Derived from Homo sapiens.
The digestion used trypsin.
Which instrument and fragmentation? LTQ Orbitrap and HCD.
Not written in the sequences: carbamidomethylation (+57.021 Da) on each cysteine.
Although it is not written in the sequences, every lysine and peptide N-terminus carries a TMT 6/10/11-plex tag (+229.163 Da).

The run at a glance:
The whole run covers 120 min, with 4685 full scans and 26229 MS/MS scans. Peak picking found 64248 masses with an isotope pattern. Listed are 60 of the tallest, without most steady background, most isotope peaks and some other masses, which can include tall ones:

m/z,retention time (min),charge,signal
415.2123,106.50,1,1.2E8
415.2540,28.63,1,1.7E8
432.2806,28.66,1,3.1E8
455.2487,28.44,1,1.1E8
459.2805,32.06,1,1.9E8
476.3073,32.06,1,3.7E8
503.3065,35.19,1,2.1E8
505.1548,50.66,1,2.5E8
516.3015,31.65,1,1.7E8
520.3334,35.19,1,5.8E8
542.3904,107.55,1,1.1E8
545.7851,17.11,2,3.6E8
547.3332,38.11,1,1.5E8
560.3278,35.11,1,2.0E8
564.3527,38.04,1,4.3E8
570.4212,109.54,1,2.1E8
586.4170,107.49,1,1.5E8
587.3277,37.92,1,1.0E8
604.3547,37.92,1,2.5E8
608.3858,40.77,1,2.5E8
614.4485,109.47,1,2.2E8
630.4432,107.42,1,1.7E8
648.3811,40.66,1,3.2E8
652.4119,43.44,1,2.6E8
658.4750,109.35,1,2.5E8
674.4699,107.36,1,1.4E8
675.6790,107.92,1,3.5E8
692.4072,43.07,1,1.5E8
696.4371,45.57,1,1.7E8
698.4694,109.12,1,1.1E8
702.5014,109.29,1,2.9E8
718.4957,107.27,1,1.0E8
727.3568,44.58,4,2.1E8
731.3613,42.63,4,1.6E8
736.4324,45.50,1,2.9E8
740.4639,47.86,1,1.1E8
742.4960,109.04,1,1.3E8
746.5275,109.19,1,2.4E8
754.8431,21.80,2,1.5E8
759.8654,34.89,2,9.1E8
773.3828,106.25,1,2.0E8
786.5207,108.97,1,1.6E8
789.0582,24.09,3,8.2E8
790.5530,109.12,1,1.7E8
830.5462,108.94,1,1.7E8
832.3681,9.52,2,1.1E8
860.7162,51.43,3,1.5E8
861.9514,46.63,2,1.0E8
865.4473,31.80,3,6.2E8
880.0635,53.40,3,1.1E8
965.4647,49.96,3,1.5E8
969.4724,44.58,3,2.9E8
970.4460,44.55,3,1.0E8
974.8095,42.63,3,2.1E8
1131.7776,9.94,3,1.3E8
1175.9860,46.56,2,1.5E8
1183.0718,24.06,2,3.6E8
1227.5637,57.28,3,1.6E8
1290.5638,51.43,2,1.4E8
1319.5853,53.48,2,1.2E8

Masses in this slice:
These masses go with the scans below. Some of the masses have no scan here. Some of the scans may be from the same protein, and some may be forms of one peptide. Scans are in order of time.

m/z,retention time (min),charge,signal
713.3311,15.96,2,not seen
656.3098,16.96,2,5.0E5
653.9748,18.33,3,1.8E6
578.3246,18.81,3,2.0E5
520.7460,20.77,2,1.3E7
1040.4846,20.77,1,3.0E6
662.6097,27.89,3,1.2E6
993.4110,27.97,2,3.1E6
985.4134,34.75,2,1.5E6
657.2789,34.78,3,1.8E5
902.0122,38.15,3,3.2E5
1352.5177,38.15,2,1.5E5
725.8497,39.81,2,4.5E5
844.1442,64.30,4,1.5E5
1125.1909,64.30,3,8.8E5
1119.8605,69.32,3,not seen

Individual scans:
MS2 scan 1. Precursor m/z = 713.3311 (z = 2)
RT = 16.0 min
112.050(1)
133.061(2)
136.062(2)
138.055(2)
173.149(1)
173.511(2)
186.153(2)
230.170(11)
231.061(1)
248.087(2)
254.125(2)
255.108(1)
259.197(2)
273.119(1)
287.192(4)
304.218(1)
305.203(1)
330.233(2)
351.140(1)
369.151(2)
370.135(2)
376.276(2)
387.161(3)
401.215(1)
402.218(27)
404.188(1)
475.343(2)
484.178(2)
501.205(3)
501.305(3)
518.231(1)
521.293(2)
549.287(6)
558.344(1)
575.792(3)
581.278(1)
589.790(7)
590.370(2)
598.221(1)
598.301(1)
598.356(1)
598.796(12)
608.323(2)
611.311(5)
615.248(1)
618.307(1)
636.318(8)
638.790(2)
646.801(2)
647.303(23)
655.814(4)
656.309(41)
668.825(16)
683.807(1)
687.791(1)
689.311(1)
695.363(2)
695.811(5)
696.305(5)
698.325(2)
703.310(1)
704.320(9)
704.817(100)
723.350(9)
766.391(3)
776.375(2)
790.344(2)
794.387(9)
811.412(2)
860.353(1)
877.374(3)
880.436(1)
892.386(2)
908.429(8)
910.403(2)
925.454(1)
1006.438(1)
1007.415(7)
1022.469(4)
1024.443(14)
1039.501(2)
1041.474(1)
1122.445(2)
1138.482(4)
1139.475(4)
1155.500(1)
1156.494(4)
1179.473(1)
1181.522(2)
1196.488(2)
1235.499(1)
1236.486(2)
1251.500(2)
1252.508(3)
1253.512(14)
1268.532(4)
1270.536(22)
Ions assigned:
133.061  y1 +N
248.087  y2 +D
404.188  y3 +R
518.231  y4 +N
703.310  y6 +AN
790.344  y7 +S
877.374  y8 +S
1024.443  y9 +F
1139.475  y10 +D
287.192  b1 +G
402.218  b2 +D
549.287  b3 +F
636.318  b4 +S
723.350  b5 +S
794.387  b6 +A
908.429  b7 +N
1022.469  b8 +N
589.790  b9²⁺ +R
647.303  b10²⁺ +D
231.061  y2-NH3
387.161  y3-NH3
501.205  y4-NH3
615.248  y5-NH3
860.353  y8-NH3
1006.438  y9-H2O
1007.415  y9-NH3
1122.445  y10-NH3
618.307  b4-H2O
776.375  b6-H2O
581.278  b9-NH3²⁺
638.790  b10-NH3²⁺
259.197  a1
521.293  a3
608.323  a4
766.391  a6
880.436  a7
704.320  precursor-H2O²⁺
704.817  precursor-NH3²⁺
255.108  internal SAN-H2O
273.119  internal SAN
230.170  intact tag
Leading candidate: GDFSSANNRDN
How sure: very high, 99%

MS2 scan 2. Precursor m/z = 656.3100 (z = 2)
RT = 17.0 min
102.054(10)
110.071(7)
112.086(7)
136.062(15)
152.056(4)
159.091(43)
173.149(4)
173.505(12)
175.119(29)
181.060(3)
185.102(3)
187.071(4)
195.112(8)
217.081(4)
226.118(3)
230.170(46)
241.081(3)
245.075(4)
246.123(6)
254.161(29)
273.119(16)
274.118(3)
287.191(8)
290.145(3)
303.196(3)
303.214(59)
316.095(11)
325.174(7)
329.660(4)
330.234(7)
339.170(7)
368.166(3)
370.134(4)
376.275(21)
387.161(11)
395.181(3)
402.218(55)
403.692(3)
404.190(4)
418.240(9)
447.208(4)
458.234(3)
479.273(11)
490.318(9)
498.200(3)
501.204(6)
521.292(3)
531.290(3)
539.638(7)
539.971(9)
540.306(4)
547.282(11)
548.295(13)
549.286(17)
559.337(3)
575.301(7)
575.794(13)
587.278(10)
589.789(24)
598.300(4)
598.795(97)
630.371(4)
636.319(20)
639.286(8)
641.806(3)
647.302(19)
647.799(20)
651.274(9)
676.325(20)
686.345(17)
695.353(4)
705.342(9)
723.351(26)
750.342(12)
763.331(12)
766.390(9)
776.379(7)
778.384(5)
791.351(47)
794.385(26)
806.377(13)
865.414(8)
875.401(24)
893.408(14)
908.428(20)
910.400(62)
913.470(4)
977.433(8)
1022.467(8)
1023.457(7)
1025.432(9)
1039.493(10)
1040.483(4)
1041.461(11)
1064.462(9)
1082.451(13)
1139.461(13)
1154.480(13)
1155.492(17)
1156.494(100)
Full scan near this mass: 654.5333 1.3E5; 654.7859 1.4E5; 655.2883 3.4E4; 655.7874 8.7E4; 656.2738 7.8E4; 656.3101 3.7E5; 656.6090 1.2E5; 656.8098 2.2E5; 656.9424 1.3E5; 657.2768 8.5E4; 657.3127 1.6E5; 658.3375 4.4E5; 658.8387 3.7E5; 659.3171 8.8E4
Against scan 1, this peptide measures about 114.04 Da lighter. Shared peaks include scan 1's b2, b3, b4, b5, b6, b7, b8 and b9²⁺. Shifted by that mass: scan 1's y3 to 290.145 (y2 here), y4 to 404.190 (y3 here), y8 to 763.331 (y7 here), y9 to 910.400 (y8 here), y10 to 1025.432 (y9 here).
Ions assigned:
290.145  y2 +RD
404.190  y3 +N
763.331  y7
910.400  y8 +F
1025.432  y9 +D
287.191  b1 +G
402.218  b2 +D
549.286  b3 +F
636.319  b4 +S
723.351  b5 +S
794.385  b6 +A
908.428  b7 +N
1022.467  b8 +N
589.789  b9²⁺ +R
273.119  y2-NH3
387.161  y3-NH3
501.204  y4-NH3
705.342  b5-H2O
776.379  b6-H2O
521.292  a3
695.353  a5
766.390  a6
647.302  precursor-H2O²⁺
647.799  precursor-NH3²⁺
112.086  imm R-NH3
230.170  intact tag
Leading candidate: GDFSSANNRD
How sure: very high, 99%

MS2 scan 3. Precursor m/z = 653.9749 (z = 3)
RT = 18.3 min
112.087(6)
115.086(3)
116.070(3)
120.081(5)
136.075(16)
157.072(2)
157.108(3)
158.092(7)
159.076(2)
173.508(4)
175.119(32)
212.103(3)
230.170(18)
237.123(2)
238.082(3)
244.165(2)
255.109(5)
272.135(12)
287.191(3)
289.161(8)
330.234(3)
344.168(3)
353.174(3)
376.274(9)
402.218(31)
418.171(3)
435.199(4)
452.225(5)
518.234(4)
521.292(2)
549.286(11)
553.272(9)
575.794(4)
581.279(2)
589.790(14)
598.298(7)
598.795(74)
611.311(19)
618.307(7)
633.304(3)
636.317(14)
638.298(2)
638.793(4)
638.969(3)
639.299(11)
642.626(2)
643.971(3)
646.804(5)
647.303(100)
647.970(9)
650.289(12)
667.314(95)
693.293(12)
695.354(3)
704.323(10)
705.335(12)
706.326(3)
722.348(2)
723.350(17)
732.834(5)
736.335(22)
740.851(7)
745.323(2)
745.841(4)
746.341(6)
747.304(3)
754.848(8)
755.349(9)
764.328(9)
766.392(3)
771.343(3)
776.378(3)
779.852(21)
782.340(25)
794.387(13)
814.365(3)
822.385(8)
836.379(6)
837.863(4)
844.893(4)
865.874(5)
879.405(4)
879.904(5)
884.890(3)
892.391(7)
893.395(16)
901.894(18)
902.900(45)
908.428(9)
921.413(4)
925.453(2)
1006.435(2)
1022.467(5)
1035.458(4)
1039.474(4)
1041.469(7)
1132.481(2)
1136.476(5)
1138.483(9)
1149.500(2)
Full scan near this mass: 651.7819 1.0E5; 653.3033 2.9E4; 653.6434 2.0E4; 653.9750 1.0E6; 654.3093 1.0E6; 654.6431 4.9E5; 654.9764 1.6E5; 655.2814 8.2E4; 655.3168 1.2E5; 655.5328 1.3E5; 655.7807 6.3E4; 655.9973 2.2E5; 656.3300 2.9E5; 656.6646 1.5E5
Against scan 1, the neutral mass is about 534.26 Da heavier. Recurring here: scan 1's b3, b4, b5, b6, b7, b8, b9²⁺ and b10²⁺. Moved by the same mass: that scan's y1 to 667.314 (y5 here), y2 to 782.340 (y6 here).
Ions assigned:
175.119  y1 +R
289.161  y2 +N
452.225  y3 +Y
553.272  y4 +T
667.314  y5 +N
782.340  y6 +D
779.852  y13²⁺
287.191  b1 +G
402.218  b2 +D
549.286  b3 +F
636.317  b4 +S
723.350  b5 +S
794.387  b6 +A
908.428  b7 +N
1022.467  b8 +N
589.790  b9²⁺ +R
647.303  b10²⁺ +D
704.323  b11²⁺ +N
754.848  b12²⁺ +T
836.379  b13²⁺ +Y
893.395  b14²⁺ +N
157.108  y1-H2O
158.092  y1-NH3
272.135  y2-NH3
435.199  y3-NH3
650.289  y5-NH3
764.328  y6-H2O
921.413  y7-NH3
1035.458  y8-NH3
518.234  y8-NH3²⁺
1149.500  y9-NH3
771.343  y13-NH3²⁺
618.307  b4-H2O
705.335  b5-H2O
776.378  b6-H2O
581.279  b9-NH3²⁺
638.298  b10-H2O²⁺
638.793  b10-NH3²⁺
745.841  b12-H2O²⁺
746.341  b12-NH3²⁺
884.890  b14-NH3²⁺
521.292  a3
695.354  a5
766.392  a6
647.970  precursor-H2O³⁺
159.076  internal SA
112.087  imm R-NH3
120.081  imm F
136.075  imm Y
230.170  intact tag
755.349  b12²⁺ iso1
Leading candidate: GDFSSANNRDNTYNR
How sure: very high, 99%

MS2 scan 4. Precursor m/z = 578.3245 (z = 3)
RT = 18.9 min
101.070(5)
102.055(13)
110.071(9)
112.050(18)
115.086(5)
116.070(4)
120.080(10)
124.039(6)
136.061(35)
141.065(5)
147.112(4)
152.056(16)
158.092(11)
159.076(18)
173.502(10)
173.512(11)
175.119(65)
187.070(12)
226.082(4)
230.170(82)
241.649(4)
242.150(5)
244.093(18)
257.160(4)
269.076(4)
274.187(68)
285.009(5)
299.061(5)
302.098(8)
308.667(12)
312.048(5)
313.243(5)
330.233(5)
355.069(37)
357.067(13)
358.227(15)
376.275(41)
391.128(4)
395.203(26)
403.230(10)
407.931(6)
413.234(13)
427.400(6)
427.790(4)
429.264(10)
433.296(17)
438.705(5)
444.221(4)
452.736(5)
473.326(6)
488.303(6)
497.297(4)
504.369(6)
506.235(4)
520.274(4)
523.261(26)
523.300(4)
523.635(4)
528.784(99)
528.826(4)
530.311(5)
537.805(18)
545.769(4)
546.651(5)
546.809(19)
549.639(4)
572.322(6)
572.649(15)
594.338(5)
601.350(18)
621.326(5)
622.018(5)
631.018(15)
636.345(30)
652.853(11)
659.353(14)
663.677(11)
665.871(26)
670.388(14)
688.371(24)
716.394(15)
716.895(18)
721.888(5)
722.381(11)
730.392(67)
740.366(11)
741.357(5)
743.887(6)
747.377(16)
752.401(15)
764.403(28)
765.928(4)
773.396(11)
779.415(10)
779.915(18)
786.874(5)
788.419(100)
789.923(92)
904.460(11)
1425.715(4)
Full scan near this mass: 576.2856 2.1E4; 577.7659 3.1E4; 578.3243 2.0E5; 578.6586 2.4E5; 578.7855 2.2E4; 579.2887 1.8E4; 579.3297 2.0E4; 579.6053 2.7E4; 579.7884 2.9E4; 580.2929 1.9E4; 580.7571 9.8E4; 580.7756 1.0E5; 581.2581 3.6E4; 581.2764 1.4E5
Ions assigned:
175.119  y1 +R
274.187  y2 +V
403.230  y3 +E
537.805  y7²⁺
652.853  y9²⁺ +TE
688.371  y10²⁺ +A
358.227  b1 +Q
429.264  b2 +A
530.311  b3 +T
659.353  b4 +E
773.396  b5 +N
601.350  b7²⁺ +AK
665.871  b8²⁺ +E
730.392  b9²⁺ +E
158.092  y1-NH3
257.160  y2-NH3
330.233  a1
572.322  precursor-H2O³⁺
572.649  precursor-NH3³⁺
101.070  imm Q
102.055  imm E
230.170  intact tag
Leading candidate: QATENAKEEVR
How sure: very high, 99%

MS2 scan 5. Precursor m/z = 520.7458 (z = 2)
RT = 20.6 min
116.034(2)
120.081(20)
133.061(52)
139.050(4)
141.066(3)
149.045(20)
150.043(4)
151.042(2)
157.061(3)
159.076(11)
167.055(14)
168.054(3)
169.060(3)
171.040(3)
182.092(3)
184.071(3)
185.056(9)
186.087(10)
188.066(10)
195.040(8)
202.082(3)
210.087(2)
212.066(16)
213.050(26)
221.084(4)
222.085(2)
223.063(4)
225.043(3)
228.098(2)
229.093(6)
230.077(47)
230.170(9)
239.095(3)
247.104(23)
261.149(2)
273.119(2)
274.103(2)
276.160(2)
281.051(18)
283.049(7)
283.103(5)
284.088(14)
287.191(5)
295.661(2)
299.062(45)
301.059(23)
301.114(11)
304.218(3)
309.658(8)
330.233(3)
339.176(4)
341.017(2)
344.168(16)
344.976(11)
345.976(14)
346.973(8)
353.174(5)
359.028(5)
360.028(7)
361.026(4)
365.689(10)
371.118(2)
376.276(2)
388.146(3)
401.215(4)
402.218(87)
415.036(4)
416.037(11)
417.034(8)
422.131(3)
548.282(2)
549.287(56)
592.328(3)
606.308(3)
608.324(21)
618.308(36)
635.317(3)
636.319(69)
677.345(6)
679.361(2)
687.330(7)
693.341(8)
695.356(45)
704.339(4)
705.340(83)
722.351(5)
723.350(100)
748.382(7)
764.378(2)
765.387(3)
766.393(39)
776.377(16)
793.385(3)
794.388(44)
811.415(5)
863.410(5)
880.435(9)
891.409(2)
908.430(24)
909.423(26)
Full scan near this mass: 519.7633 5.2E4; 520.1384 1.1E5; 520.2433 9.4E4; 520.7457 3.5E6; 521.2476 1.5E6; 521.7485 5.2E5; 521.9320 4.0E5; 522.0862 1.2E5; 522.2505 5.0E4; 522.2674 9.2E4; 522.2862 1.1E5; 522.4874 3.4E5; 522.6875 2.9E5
Compared with scan 2, the neutral mass is about 271.13 Da lighter. Shared peaks include that scan's b1, b2, b3, b4, b5, b6 and b7. Moved by the same mass: scan 2's y3 to 133.061 (y1 here).
Ions assigned:
133.061  y1 +N
247.104  y2 +N
287.191  b1 +G
402.218  b2 +D
549.287  b3 +F
636.319  b4 +S
723.350  b5 +S
794.388  b6 +A
908.430  b7 +N
116.034  y1-NH3
229.093  y2-H2O
230.077  y2-NH3
301.114  y3-NH3
388.146  y4-NH3
618.308  b4-H2O
705.340  b5-H2O
776.377  b6-H2O
891.409  b7-NH3
608.324  a4
695.356  a5
766.393  a6
880.435  a7
141.066  internal SA-H2O
159.076  internal SA
186.087  internal AN
273.119  internal SAN
120.081  imm F
230.170  intact tag
Leading candidate: GDFSSANN
How sure: very high, 99%

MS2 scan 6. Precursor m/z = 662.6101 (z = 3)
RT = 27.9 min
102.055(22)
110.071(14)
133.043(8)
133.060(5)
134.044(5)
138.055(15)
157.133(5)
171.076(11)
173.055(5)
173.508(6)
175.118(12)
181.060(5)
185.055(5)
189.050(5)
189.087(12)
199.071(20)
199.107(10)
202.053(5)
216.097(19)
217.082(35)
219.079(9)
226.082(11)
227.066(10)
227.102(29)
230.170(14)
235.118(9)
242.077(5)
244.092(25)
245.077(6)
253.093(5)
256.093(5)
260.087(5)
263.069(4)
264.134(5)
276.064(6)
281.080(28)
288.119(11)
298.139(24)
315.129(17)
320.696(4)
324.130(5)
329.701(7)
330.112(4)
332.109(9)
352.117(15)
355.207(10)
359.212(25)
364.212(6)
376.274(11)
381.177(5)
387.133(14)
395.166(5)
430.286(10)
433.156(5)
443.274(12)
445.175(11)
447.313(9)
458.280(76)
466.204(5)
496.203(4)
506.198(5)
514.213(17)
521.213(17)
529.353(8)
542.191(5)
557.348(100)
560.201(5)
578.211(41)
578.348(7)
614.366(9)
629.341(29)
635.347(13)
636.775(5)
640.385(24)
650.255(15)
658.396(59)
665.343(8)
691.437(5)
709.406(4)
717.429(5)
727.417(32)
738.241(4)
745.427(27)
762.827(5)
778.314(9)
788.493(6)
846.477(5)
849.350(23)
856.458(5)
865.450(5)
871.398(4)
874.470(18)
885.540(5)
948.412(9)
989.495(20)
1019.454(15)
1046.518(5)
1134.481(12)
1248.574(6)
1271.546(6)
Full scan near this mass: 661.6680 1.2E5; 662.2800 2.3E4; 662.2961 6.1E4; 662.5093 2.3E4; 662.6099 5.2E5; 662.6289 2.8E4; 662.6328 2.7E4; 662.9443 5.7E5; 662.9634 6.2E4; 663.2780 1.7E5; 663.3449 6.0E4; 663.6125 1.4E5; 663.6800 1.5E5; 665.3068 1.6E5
Ions assigned:
134.044  y1 +D
281.080  y2 +M[Oxidation]
352.117  y3 +A
578.211  y5 +PE
738.241  y6 +C
359.212  b1 +E
458.280  b2 +V
557.348  b3 +V
658.396  b4 +T
745.427  b5 +S
874.470  b6 +E
989.495  b7 +D
1046.518  b8 +G
1248.574  b10 +SD
217.082  y2-CH4SO
263.069  y2-H2O
288.119  y3-CH4SO
514.213  y5-CH4SO
560.201  y5-H2O
640.385  b4-H2O
727.417  b5-H2O
856.458  b6-H2O
430.286  a2
529.353  a3
717.429  a5
846.477  a6
242.077  internal DGS-H2O
260.087  internal DGS
298.139  internal PEA
332.109  internal SED
387.133  internal CPE
433.156  internal TSED
445.175  internal PEAM[Oxidation]
102.055  imm E
133.043  imm C(cam)
230.170  intact tag
Leading candidate: EVVTSEDGSDCPEAM[Oxidation]D
How sure: very high, 99%

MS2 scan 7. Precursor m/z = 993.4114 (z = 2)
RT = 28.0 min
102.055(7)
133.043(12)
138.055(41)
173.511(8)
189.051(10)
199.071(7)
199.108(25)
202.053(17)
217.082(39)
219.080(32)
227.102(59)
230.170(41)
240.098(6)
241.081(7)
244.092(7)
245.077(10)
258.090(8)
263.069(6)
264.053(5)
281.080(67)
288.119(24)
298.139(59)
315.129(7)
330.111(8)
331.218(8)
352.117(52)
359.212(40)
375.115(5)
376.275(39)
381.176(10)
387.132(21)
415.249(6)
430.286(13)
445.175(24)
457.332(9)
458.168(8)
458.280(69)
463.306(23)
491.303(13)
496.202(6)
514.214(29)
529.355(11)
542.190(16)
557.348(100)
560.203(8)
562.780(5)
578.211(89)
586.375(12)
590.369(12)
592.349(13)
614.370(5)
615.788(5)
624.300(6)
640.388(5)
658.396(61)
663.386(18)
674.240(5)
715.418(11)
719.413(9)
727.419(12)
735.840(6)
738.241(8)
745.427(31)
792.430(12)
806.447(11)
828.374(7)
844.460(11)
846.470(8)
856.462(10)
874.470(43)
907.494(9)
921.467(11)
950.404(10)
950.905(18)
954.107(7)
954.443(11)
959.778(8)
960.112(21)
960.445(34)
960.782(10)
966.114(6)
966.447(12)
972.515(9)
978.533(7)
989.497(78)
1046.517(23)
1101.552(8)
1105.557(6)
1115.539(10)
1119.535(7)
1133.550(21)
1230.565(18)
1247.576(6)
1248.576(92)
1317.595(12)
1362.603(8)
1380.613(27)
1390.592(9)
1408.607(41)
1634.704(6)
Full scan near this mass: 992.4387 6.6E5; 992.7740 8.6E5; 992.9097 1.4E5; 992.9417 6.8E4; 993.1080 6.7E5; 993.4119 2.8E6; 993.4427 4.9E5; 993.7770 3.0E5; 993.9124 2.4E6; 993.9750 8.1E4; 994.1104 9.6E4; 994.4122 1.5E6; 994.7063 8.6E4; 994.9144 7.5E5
The same neutral mass as scan 6, in a different charge state and at about the same time. Recurring here: that scan's b6, b7, b8, b10, y2, y3, y5 and y6.
Ions assigned:
281.080  y2 +M[Oxidation]D
352.117  y3 +A
578.211  y5 +PE
738.241  y6 +C
359.212  b1 +E
458.280  b2 +V
557.348  b3 +V
658.396  b4 +T
745.427  b5 +S
874.470  b6 +E
989.497  b7 +D
1046.517  b8 +G
1133.550  b9 +S
1248.576  b10 +D
1408.607  b11 +C
1634.704  b13 +PE
217.082  y2-CH4SO
263.069  y2-H2O
288.119  y3-CH4SO
514.214  y5-CH4SO
560.203  y5-H2O
674.240  y6-CH4SO
640.388  b4-H2O
727.419  b5-H2O
856.462  b6-H2O
1115.539  b9-H2O
1230.565  b10-H2O
1390.592  b11-H2O
331.218  a1
430.286  a2
529.355  a3
846.470  a6
1105.557  a9
1380.613  a11
199.108  internal PE-CO
219.080  internal AM[Oxidation]
227.102  internal PE
245.077  internal ED
258.090  internal CP
298.139  internal PEA
375.115  internal DGSD
387.132  internal CPE
445.175  internal PEAM[Oxidation]
458.168  internal CPEA
102.055  imm E
133.043  imm C(cam)
230.170  intact tag
Leading candidate: EVVTSEDGSDCPEAM[Oxidation]D
How sure: very high, 99%

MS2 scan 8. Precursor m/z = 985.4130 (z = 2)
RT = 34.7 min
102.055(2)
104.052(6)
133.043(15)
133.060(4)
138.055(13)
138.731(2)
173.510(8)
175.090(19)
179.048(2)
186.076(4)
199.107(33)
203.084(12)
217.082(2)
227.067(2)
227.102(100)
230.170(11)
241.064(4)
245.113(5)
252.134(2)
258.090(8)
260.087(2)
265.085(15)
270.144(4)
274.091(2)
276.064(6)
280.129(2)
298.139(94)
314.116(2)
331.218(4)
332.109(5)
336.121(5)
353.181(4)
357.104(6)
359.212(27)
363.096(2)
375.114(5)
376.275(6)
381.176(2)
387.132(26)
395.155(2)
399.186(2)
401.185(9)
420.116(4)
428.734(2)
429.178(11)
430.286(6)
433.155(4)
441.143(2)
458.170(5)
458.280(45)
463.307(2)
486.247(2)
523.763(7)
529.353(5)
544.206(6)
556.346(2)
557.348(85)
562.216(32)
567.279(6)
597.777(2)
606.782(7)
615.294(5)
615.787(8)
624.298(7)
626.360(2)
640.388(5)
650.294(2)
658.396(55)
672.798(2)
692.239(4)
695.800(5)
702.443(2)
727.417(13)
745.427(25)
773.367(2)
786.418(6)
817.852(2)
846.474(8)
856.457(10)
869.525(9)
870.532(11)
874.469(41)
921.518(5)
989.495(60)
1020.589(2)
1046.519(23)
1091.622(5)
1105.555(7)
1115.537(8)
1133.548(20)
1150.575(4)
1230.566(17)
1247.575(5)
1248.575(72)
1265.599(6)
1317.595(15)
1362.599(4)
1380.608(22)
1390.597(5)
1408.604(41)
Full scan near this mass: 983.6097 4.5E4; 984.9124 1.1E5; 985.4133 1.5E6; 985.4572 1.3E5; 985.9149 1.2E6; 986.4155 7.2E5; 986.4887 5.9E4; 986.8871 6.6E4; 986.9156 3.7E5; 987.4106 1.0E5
Against scan 7, this peptide measures about 16.00 Da lighter. Shared peaks include scan 7's b4, b5, b6, b7, b8, b9, b10 and b11. Moved by the same mass: that scan's y2 to 265.085, y3 to 336.121, y5 to 562.216.
Ions assigned:
265.085  y2 +MD
336.121  y3 +A
562.216  y5 +PE
359.212  b1 +E
458.280  b2 +V
557.348  b3 +V
658.396  b4 +T
745.427  b5 +S
874.469  b6 +E
989.495  b7 +D
1046.519  b8 +G
1133.548  b9 +S
1248.575  b10 +D
1408.604  b11 +C
544.206  y5-H2O
640.388  b4-H2O
727.417  b5-H2O
856.457  b6-H2O
1115.537  b9-H2O
1230.566  b10-H2O
1390.597  b11-H2O
331.218  a1
430.286  a2
529.353  a3
846.474  a6
1105.555  a9
1380.608  a11
175.090  internal AM-CO
199.107  internal PE-CO
203.084  internal AM
217.082  internal SE
227.102  internal PE
258.090  internal CP
260.087  internal DGS
276.064  internal DC
280.129  internal PEA-H2O
298.139  internal PEA
332.109  internal SED
363.096  internal SDC
375.114  internal DGSD
387.132  internal CPE
420.116  internal GSDC
429.178  internal PEAM
433.155  internal TSED
458.170  internal CPEA
102.055  imm E
104.052  imm M
133.043  imm C(cam)
230.170  intact tag
Leading candidate: EVVTSEDGSDCPEAMD
How sure: very high, 99%

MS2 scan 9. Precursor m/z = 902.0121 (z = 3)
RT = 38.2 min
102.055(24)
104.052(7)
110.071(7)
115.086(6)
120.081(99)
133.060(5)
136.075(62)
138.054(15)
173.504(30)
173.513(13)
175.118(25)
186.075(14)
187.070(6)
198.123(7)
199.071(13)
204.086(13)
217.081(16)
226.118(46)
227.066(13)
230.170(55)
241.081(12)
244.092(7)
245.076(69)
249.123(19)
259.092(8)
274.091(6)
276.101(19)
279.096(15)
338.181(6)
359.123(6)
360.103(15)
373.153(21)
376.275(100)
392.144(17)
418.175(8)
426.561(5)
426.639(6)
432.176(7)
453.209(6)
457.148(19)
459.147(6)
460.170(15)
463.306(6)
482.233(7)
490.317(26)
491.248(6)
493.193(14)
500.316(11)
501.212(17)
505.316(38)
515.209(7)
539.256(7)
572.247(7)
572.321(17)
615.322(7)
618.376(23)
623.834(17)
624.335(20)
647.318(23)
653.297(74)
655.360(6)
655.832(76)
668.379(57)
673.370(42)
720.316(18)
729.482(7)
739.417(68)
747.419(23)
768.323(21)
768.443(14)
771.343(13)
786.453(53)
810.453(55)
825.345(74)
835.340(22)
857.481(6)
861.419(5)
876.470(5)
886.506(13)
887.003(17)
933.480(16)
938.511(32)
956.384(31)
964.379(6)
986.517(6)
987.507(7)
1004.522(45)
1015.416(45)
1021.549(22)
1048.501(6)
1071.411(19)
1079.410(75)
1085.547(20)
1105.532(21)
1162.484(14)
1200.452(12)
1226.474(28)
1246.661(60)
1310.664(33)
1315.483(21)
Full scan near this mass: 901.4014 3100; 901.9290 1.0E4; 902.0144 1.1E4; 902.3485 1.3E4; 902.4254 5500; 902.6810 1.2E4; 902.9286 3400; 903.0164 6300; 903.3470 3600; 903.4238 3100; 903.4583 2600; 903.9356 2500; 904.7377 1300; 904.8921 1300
Ions assigned:
175.118  y1 +R
338.181  y2 +Y
482.233  y4 +GS
539.256  y5 +G
653.297  y7 +GG
768.323  y8 +D
825.345  y9 +G
956.384  y10 +M
1071.411  y11 +D
1200.452  y12 +E
1315.483  y13 +D
491.248  b3 +GGM[Oxidation]
720.316  b5 +ND
835.340  b6 +D
964.379  b7 +E
1079.410  b8 +D
1226.474  b9 +F
771.343  b6-CH4SO
1015.416  b8-CH4SO
1162.484  b9-CH4SO
360.103  internal DDE
392.144  internal EDF
102.055  imm E
104.052  imm M
120.081  imm F
136.075  imm Y
230.170  intact tag
Leading candidate: GGM[Oxidation]NDDEDFYDEDMGDGGGGSYR
How sure: very high, 99%

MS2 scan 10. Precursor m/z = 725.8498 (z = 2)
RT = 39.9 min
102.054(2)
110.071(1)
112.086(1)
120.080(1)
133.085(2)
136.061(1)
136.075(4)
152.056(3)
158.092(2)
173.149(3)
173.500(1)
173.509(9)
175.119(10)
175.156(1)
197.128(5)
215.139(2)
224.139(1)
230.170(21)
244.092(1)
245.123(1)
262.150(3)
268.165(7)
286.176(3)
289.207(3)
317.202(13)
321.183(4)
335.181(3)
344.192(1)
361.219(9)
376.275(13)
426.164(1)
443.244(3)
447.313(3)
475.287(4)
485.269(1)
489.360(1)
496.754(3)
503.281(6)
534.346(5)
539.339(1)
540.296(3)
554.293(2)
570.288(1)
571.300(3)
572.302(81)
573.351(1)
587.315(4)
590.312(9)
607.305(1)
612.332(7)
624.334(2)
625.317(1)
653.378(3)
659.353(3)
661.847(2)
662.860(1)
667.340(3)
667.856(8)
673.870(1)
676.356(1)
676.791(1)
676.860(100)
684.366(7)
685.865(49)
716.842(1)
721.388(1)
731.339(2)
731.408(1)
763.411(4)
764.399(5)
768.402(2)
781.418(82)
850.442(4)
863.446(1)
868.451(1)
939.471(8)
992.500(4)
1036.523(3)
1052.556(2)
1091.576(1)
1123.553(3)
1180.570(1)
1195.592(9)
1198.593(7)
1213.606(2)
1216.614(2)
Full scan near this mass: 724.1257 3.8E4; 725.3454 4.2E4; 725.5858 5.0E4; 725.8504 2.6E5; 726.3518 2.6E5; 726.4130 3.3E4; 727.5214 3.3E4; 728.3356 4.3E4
Ions assigned:
175.119  y1 +R
262.150  y2 +S
361.219  y3 +V
587.315  y5 +PE
684.366  y6 +P
781.418  y7 +P
317.202  b1 +S
503.281  b2 +W
158.092  y1-NH3
245.123  y2-NH3
344.192  y3-NH3
570.288  y5-NH3
667.340  y6-NH3
763.411  y7-H2O
764.399  y7-NH3
850.442  y8-H3PO4
1036.523  y9-H3PO4
485.269  b2-H2O
572.302  b3-H3PO4
992.500  b7-H3PO4
1091.576  b8-H3PO4
289.207  a1
475.287  a2
676.860  precursor-H3PO4²⁺
716.842  precursor-H2O²⁺
607.305  internal PPPEVS
102.054  imm E
112.086  imm R-NH3
230.170  intact tag
Leading candidate: SWS[Phospho]PPPEVSR
How sure: very high, 99%

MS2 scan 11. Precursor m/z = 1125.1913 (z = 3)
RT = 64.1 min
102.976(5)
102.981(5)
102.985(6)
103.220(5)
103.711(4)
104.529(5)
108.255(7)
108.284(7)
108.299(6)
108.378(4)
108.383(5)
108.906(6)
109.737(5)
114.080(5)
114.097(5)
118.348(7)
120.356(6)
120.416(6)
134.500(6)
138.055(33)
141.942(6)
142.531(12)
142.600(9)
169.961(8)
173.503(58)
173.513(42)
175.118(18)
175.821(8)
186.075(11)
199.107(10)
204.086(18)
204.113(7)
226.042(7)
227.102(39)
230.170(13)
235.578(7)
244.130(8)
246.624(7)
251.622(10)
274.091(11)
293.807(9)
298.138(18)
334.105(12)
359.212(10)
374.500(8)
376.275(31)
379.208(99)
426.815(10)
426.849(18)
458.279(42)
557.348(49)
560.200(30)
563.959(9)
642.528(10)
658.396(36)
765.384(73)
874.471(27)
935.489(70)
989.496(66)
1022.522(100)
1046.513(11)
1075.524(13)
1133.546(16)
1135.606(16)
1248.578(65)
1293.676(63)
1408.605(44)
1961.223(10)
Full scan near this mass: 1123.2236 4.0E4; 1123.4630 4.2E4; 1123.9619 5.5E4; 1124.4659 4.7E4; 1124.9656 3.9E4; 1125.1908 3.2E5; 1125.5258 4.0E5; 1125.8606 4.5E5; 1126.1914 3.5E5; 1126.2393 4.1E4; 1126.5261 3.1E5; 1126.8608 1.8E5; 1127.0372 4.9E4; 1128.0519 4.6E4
Relative to scan 6, this peptide measures about 1387.74 Da heavier. Recurring here: that scan's b1, b2, b3, b4, b6, b7, b8 and b10.
Ions assigned:
175.118  y1 +R
379.208  y3 +GF
765.384  y7
935.489  y9 +GI
1022.522  y10 +S
1135.606  y11 +L
1293.676  y13 +GT
359.212  b1 +E
458.279  b2 +V
557.348  b3 +V
658.396  b4 +T
874.471  b6 +SE
989.496  b7 +D
1046.513  b8 +G
1133.546  b9 +S
1248.578  b10 +D
1408.605  b11 +C
199.107  internal PE-CO
227.102  internal PE
298.138  internal PEA
334.105  internal AM[Oxidation]D
560.200  internal PEAM[Oxidation]D
230.170  intact tag
Leading candidate: EVVTSEDGSDCPEAM[Oxidation]DLGTLSGIGTLDGFR
How sure: very high, 99%

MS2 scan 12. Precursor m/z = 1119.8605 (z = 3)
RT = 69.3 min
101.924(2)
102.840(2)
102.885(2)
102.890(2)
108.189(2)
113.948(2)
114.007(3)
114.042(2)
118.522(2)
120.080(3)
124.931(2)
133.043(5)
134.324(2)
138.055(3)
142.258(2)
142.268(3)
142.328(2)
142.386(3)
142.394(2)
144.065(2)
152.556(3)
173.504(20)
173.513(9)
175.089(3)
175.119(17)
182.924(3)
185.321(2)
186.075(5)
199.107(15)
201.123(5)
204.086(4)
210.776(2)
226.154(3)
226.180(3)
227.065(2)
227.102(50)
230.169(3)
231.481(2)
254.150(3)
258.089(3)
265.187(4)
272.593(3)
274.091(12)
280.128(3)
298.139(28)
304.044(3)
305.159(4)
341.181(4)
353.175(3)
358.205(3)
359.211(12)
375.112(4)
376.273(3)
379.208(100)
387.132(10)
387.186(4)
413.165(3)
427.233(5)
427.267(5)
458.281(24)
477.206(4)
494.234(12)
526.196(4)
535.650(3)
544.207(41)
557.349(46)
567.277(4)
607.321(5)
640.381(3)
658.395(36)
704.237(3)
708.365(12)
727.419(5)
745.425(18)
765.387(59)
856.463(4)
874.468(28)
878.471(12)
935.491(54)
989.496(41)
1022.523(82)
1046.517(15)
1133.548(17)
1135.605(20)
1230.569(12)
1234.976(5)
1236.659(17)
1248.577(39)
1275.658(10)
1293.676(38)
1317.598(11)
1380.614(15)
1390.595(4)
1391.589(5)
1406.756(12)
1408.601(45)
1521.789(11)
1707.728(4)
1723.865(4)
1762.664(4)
Compared with scan 11, the neutral mass is about 15.99 Da lighter. Shared peaks include that scan's b11, y1, y3, y7, y9, y10, y11 and y13.
Ions assigned:
175.119  y1 +R
379.208  y3 +GF
494.234  y4 +D
607.321  y5 +L
708.365  y6 +T
765.387  y7 +G
878.471  y8 +I
935.491  y9 +G
1022.523  y10 +S
1135.605  y11 +L
1236.659  y12 +T
1293.676  y13 +G
1406.756  y14 +L
1521.789  y15 +D
1723.865  y17 +AM
359.211  b1 +E
458.281  b2 +V
557.349  b3 +V
658.395  b4 +T
745.425  b5 +S
874.468  b6 +E
989.496  b7 +D
1046.517  b8 +G
1133.548  b9 +S
1248.577  b10 +D
1408.601  b11 +C
305.159  y2-NH3
477.206  y4-NH3
1275.658  y13-H2O
640.381  b4-H2O
727.419  b5-H2O
856.463  b6-H2O
1230.569  b10-H2O
1390.595  b11-H2O
1380.614  a11
199.107  internal PE-CO
201.123  internal VT
227.102  internal PE
258.089  internal CP
280.128  internal PEA-H2O
298.139  internal PEA
375.112  internal DGSD
387.132  internal CPE
387.186  internal DLGT
544.207  internal PEAMD
120.080  imm F
133.043  imm C(cam)
230.169  intact tag
1391.589  b11-H2O iso1
Leading candidate: EVVTSEDGSDCPEAMDLGTLSGIGTLDGFR
How sure: very high, 99%

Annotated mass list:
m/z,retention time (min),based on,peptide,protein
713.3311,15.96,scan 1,GDFSSANNRDN,FGA
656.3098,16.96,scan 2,GDFSSANNRD,FGA
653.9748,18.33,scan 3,GDFSSANNRDNTYNR,FGA
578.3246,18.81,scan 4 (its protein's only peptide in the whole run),QATENAKEEVR,EEF1G (rests on one peptide)
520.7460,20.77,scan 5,GDFSSANN,FGA
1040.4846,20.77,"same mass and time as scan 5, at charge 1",GDFSSANN,FGA
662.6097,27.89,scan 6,EVVTSEDGSDCPEAM[Oxidation]D,FGA
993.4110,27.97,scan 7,EVVTSEDGSDCPEAM[Oxidation]D,FGA
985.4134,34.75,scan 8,EVVTSEDGSDCPEAMD,FGA
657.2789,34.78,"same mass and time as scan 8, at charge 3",EVVTSEDGSDCPEAMD,FGA
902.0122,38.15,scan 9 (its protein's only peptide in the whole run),GGM[Oxidation]NDDEDFYDEDMGDGGGGSYR,ZC3H4 (rests on one peptide)
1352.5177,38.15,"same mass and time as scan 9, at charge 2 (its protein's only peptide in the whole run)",GGM[Oxidation]NDDEDFYDEDMGDGGGGSYR,ZC3H4 (rests on one peptide)
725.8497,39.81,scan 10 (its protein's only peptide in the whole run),SWS[Phospho]PPPEVSR,ACSS2 (rests on one peptide)
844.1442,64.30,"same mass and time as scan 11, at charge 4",EVVTSEDGSDCPEAM[Oxidation]DLGTLSGIGTLDGFR,FGA
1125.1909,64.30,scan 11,EVVTSEDGSDCPEAM[Oxidation]DLGTLSGIGTLDGFR,FGA
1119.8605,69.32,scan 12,EVVTSEDGSDCPEAMDLGTLSGIGTLDGFR,FGA

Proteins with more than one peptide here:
- Scans 1, 2, 3, 5, 6, 7, 8, 11 and 12: 6 peptides of Fibrinogen alpha chain (FGA, P02671). These scans cover residues 115-129 and 481-510 of its 866 residues.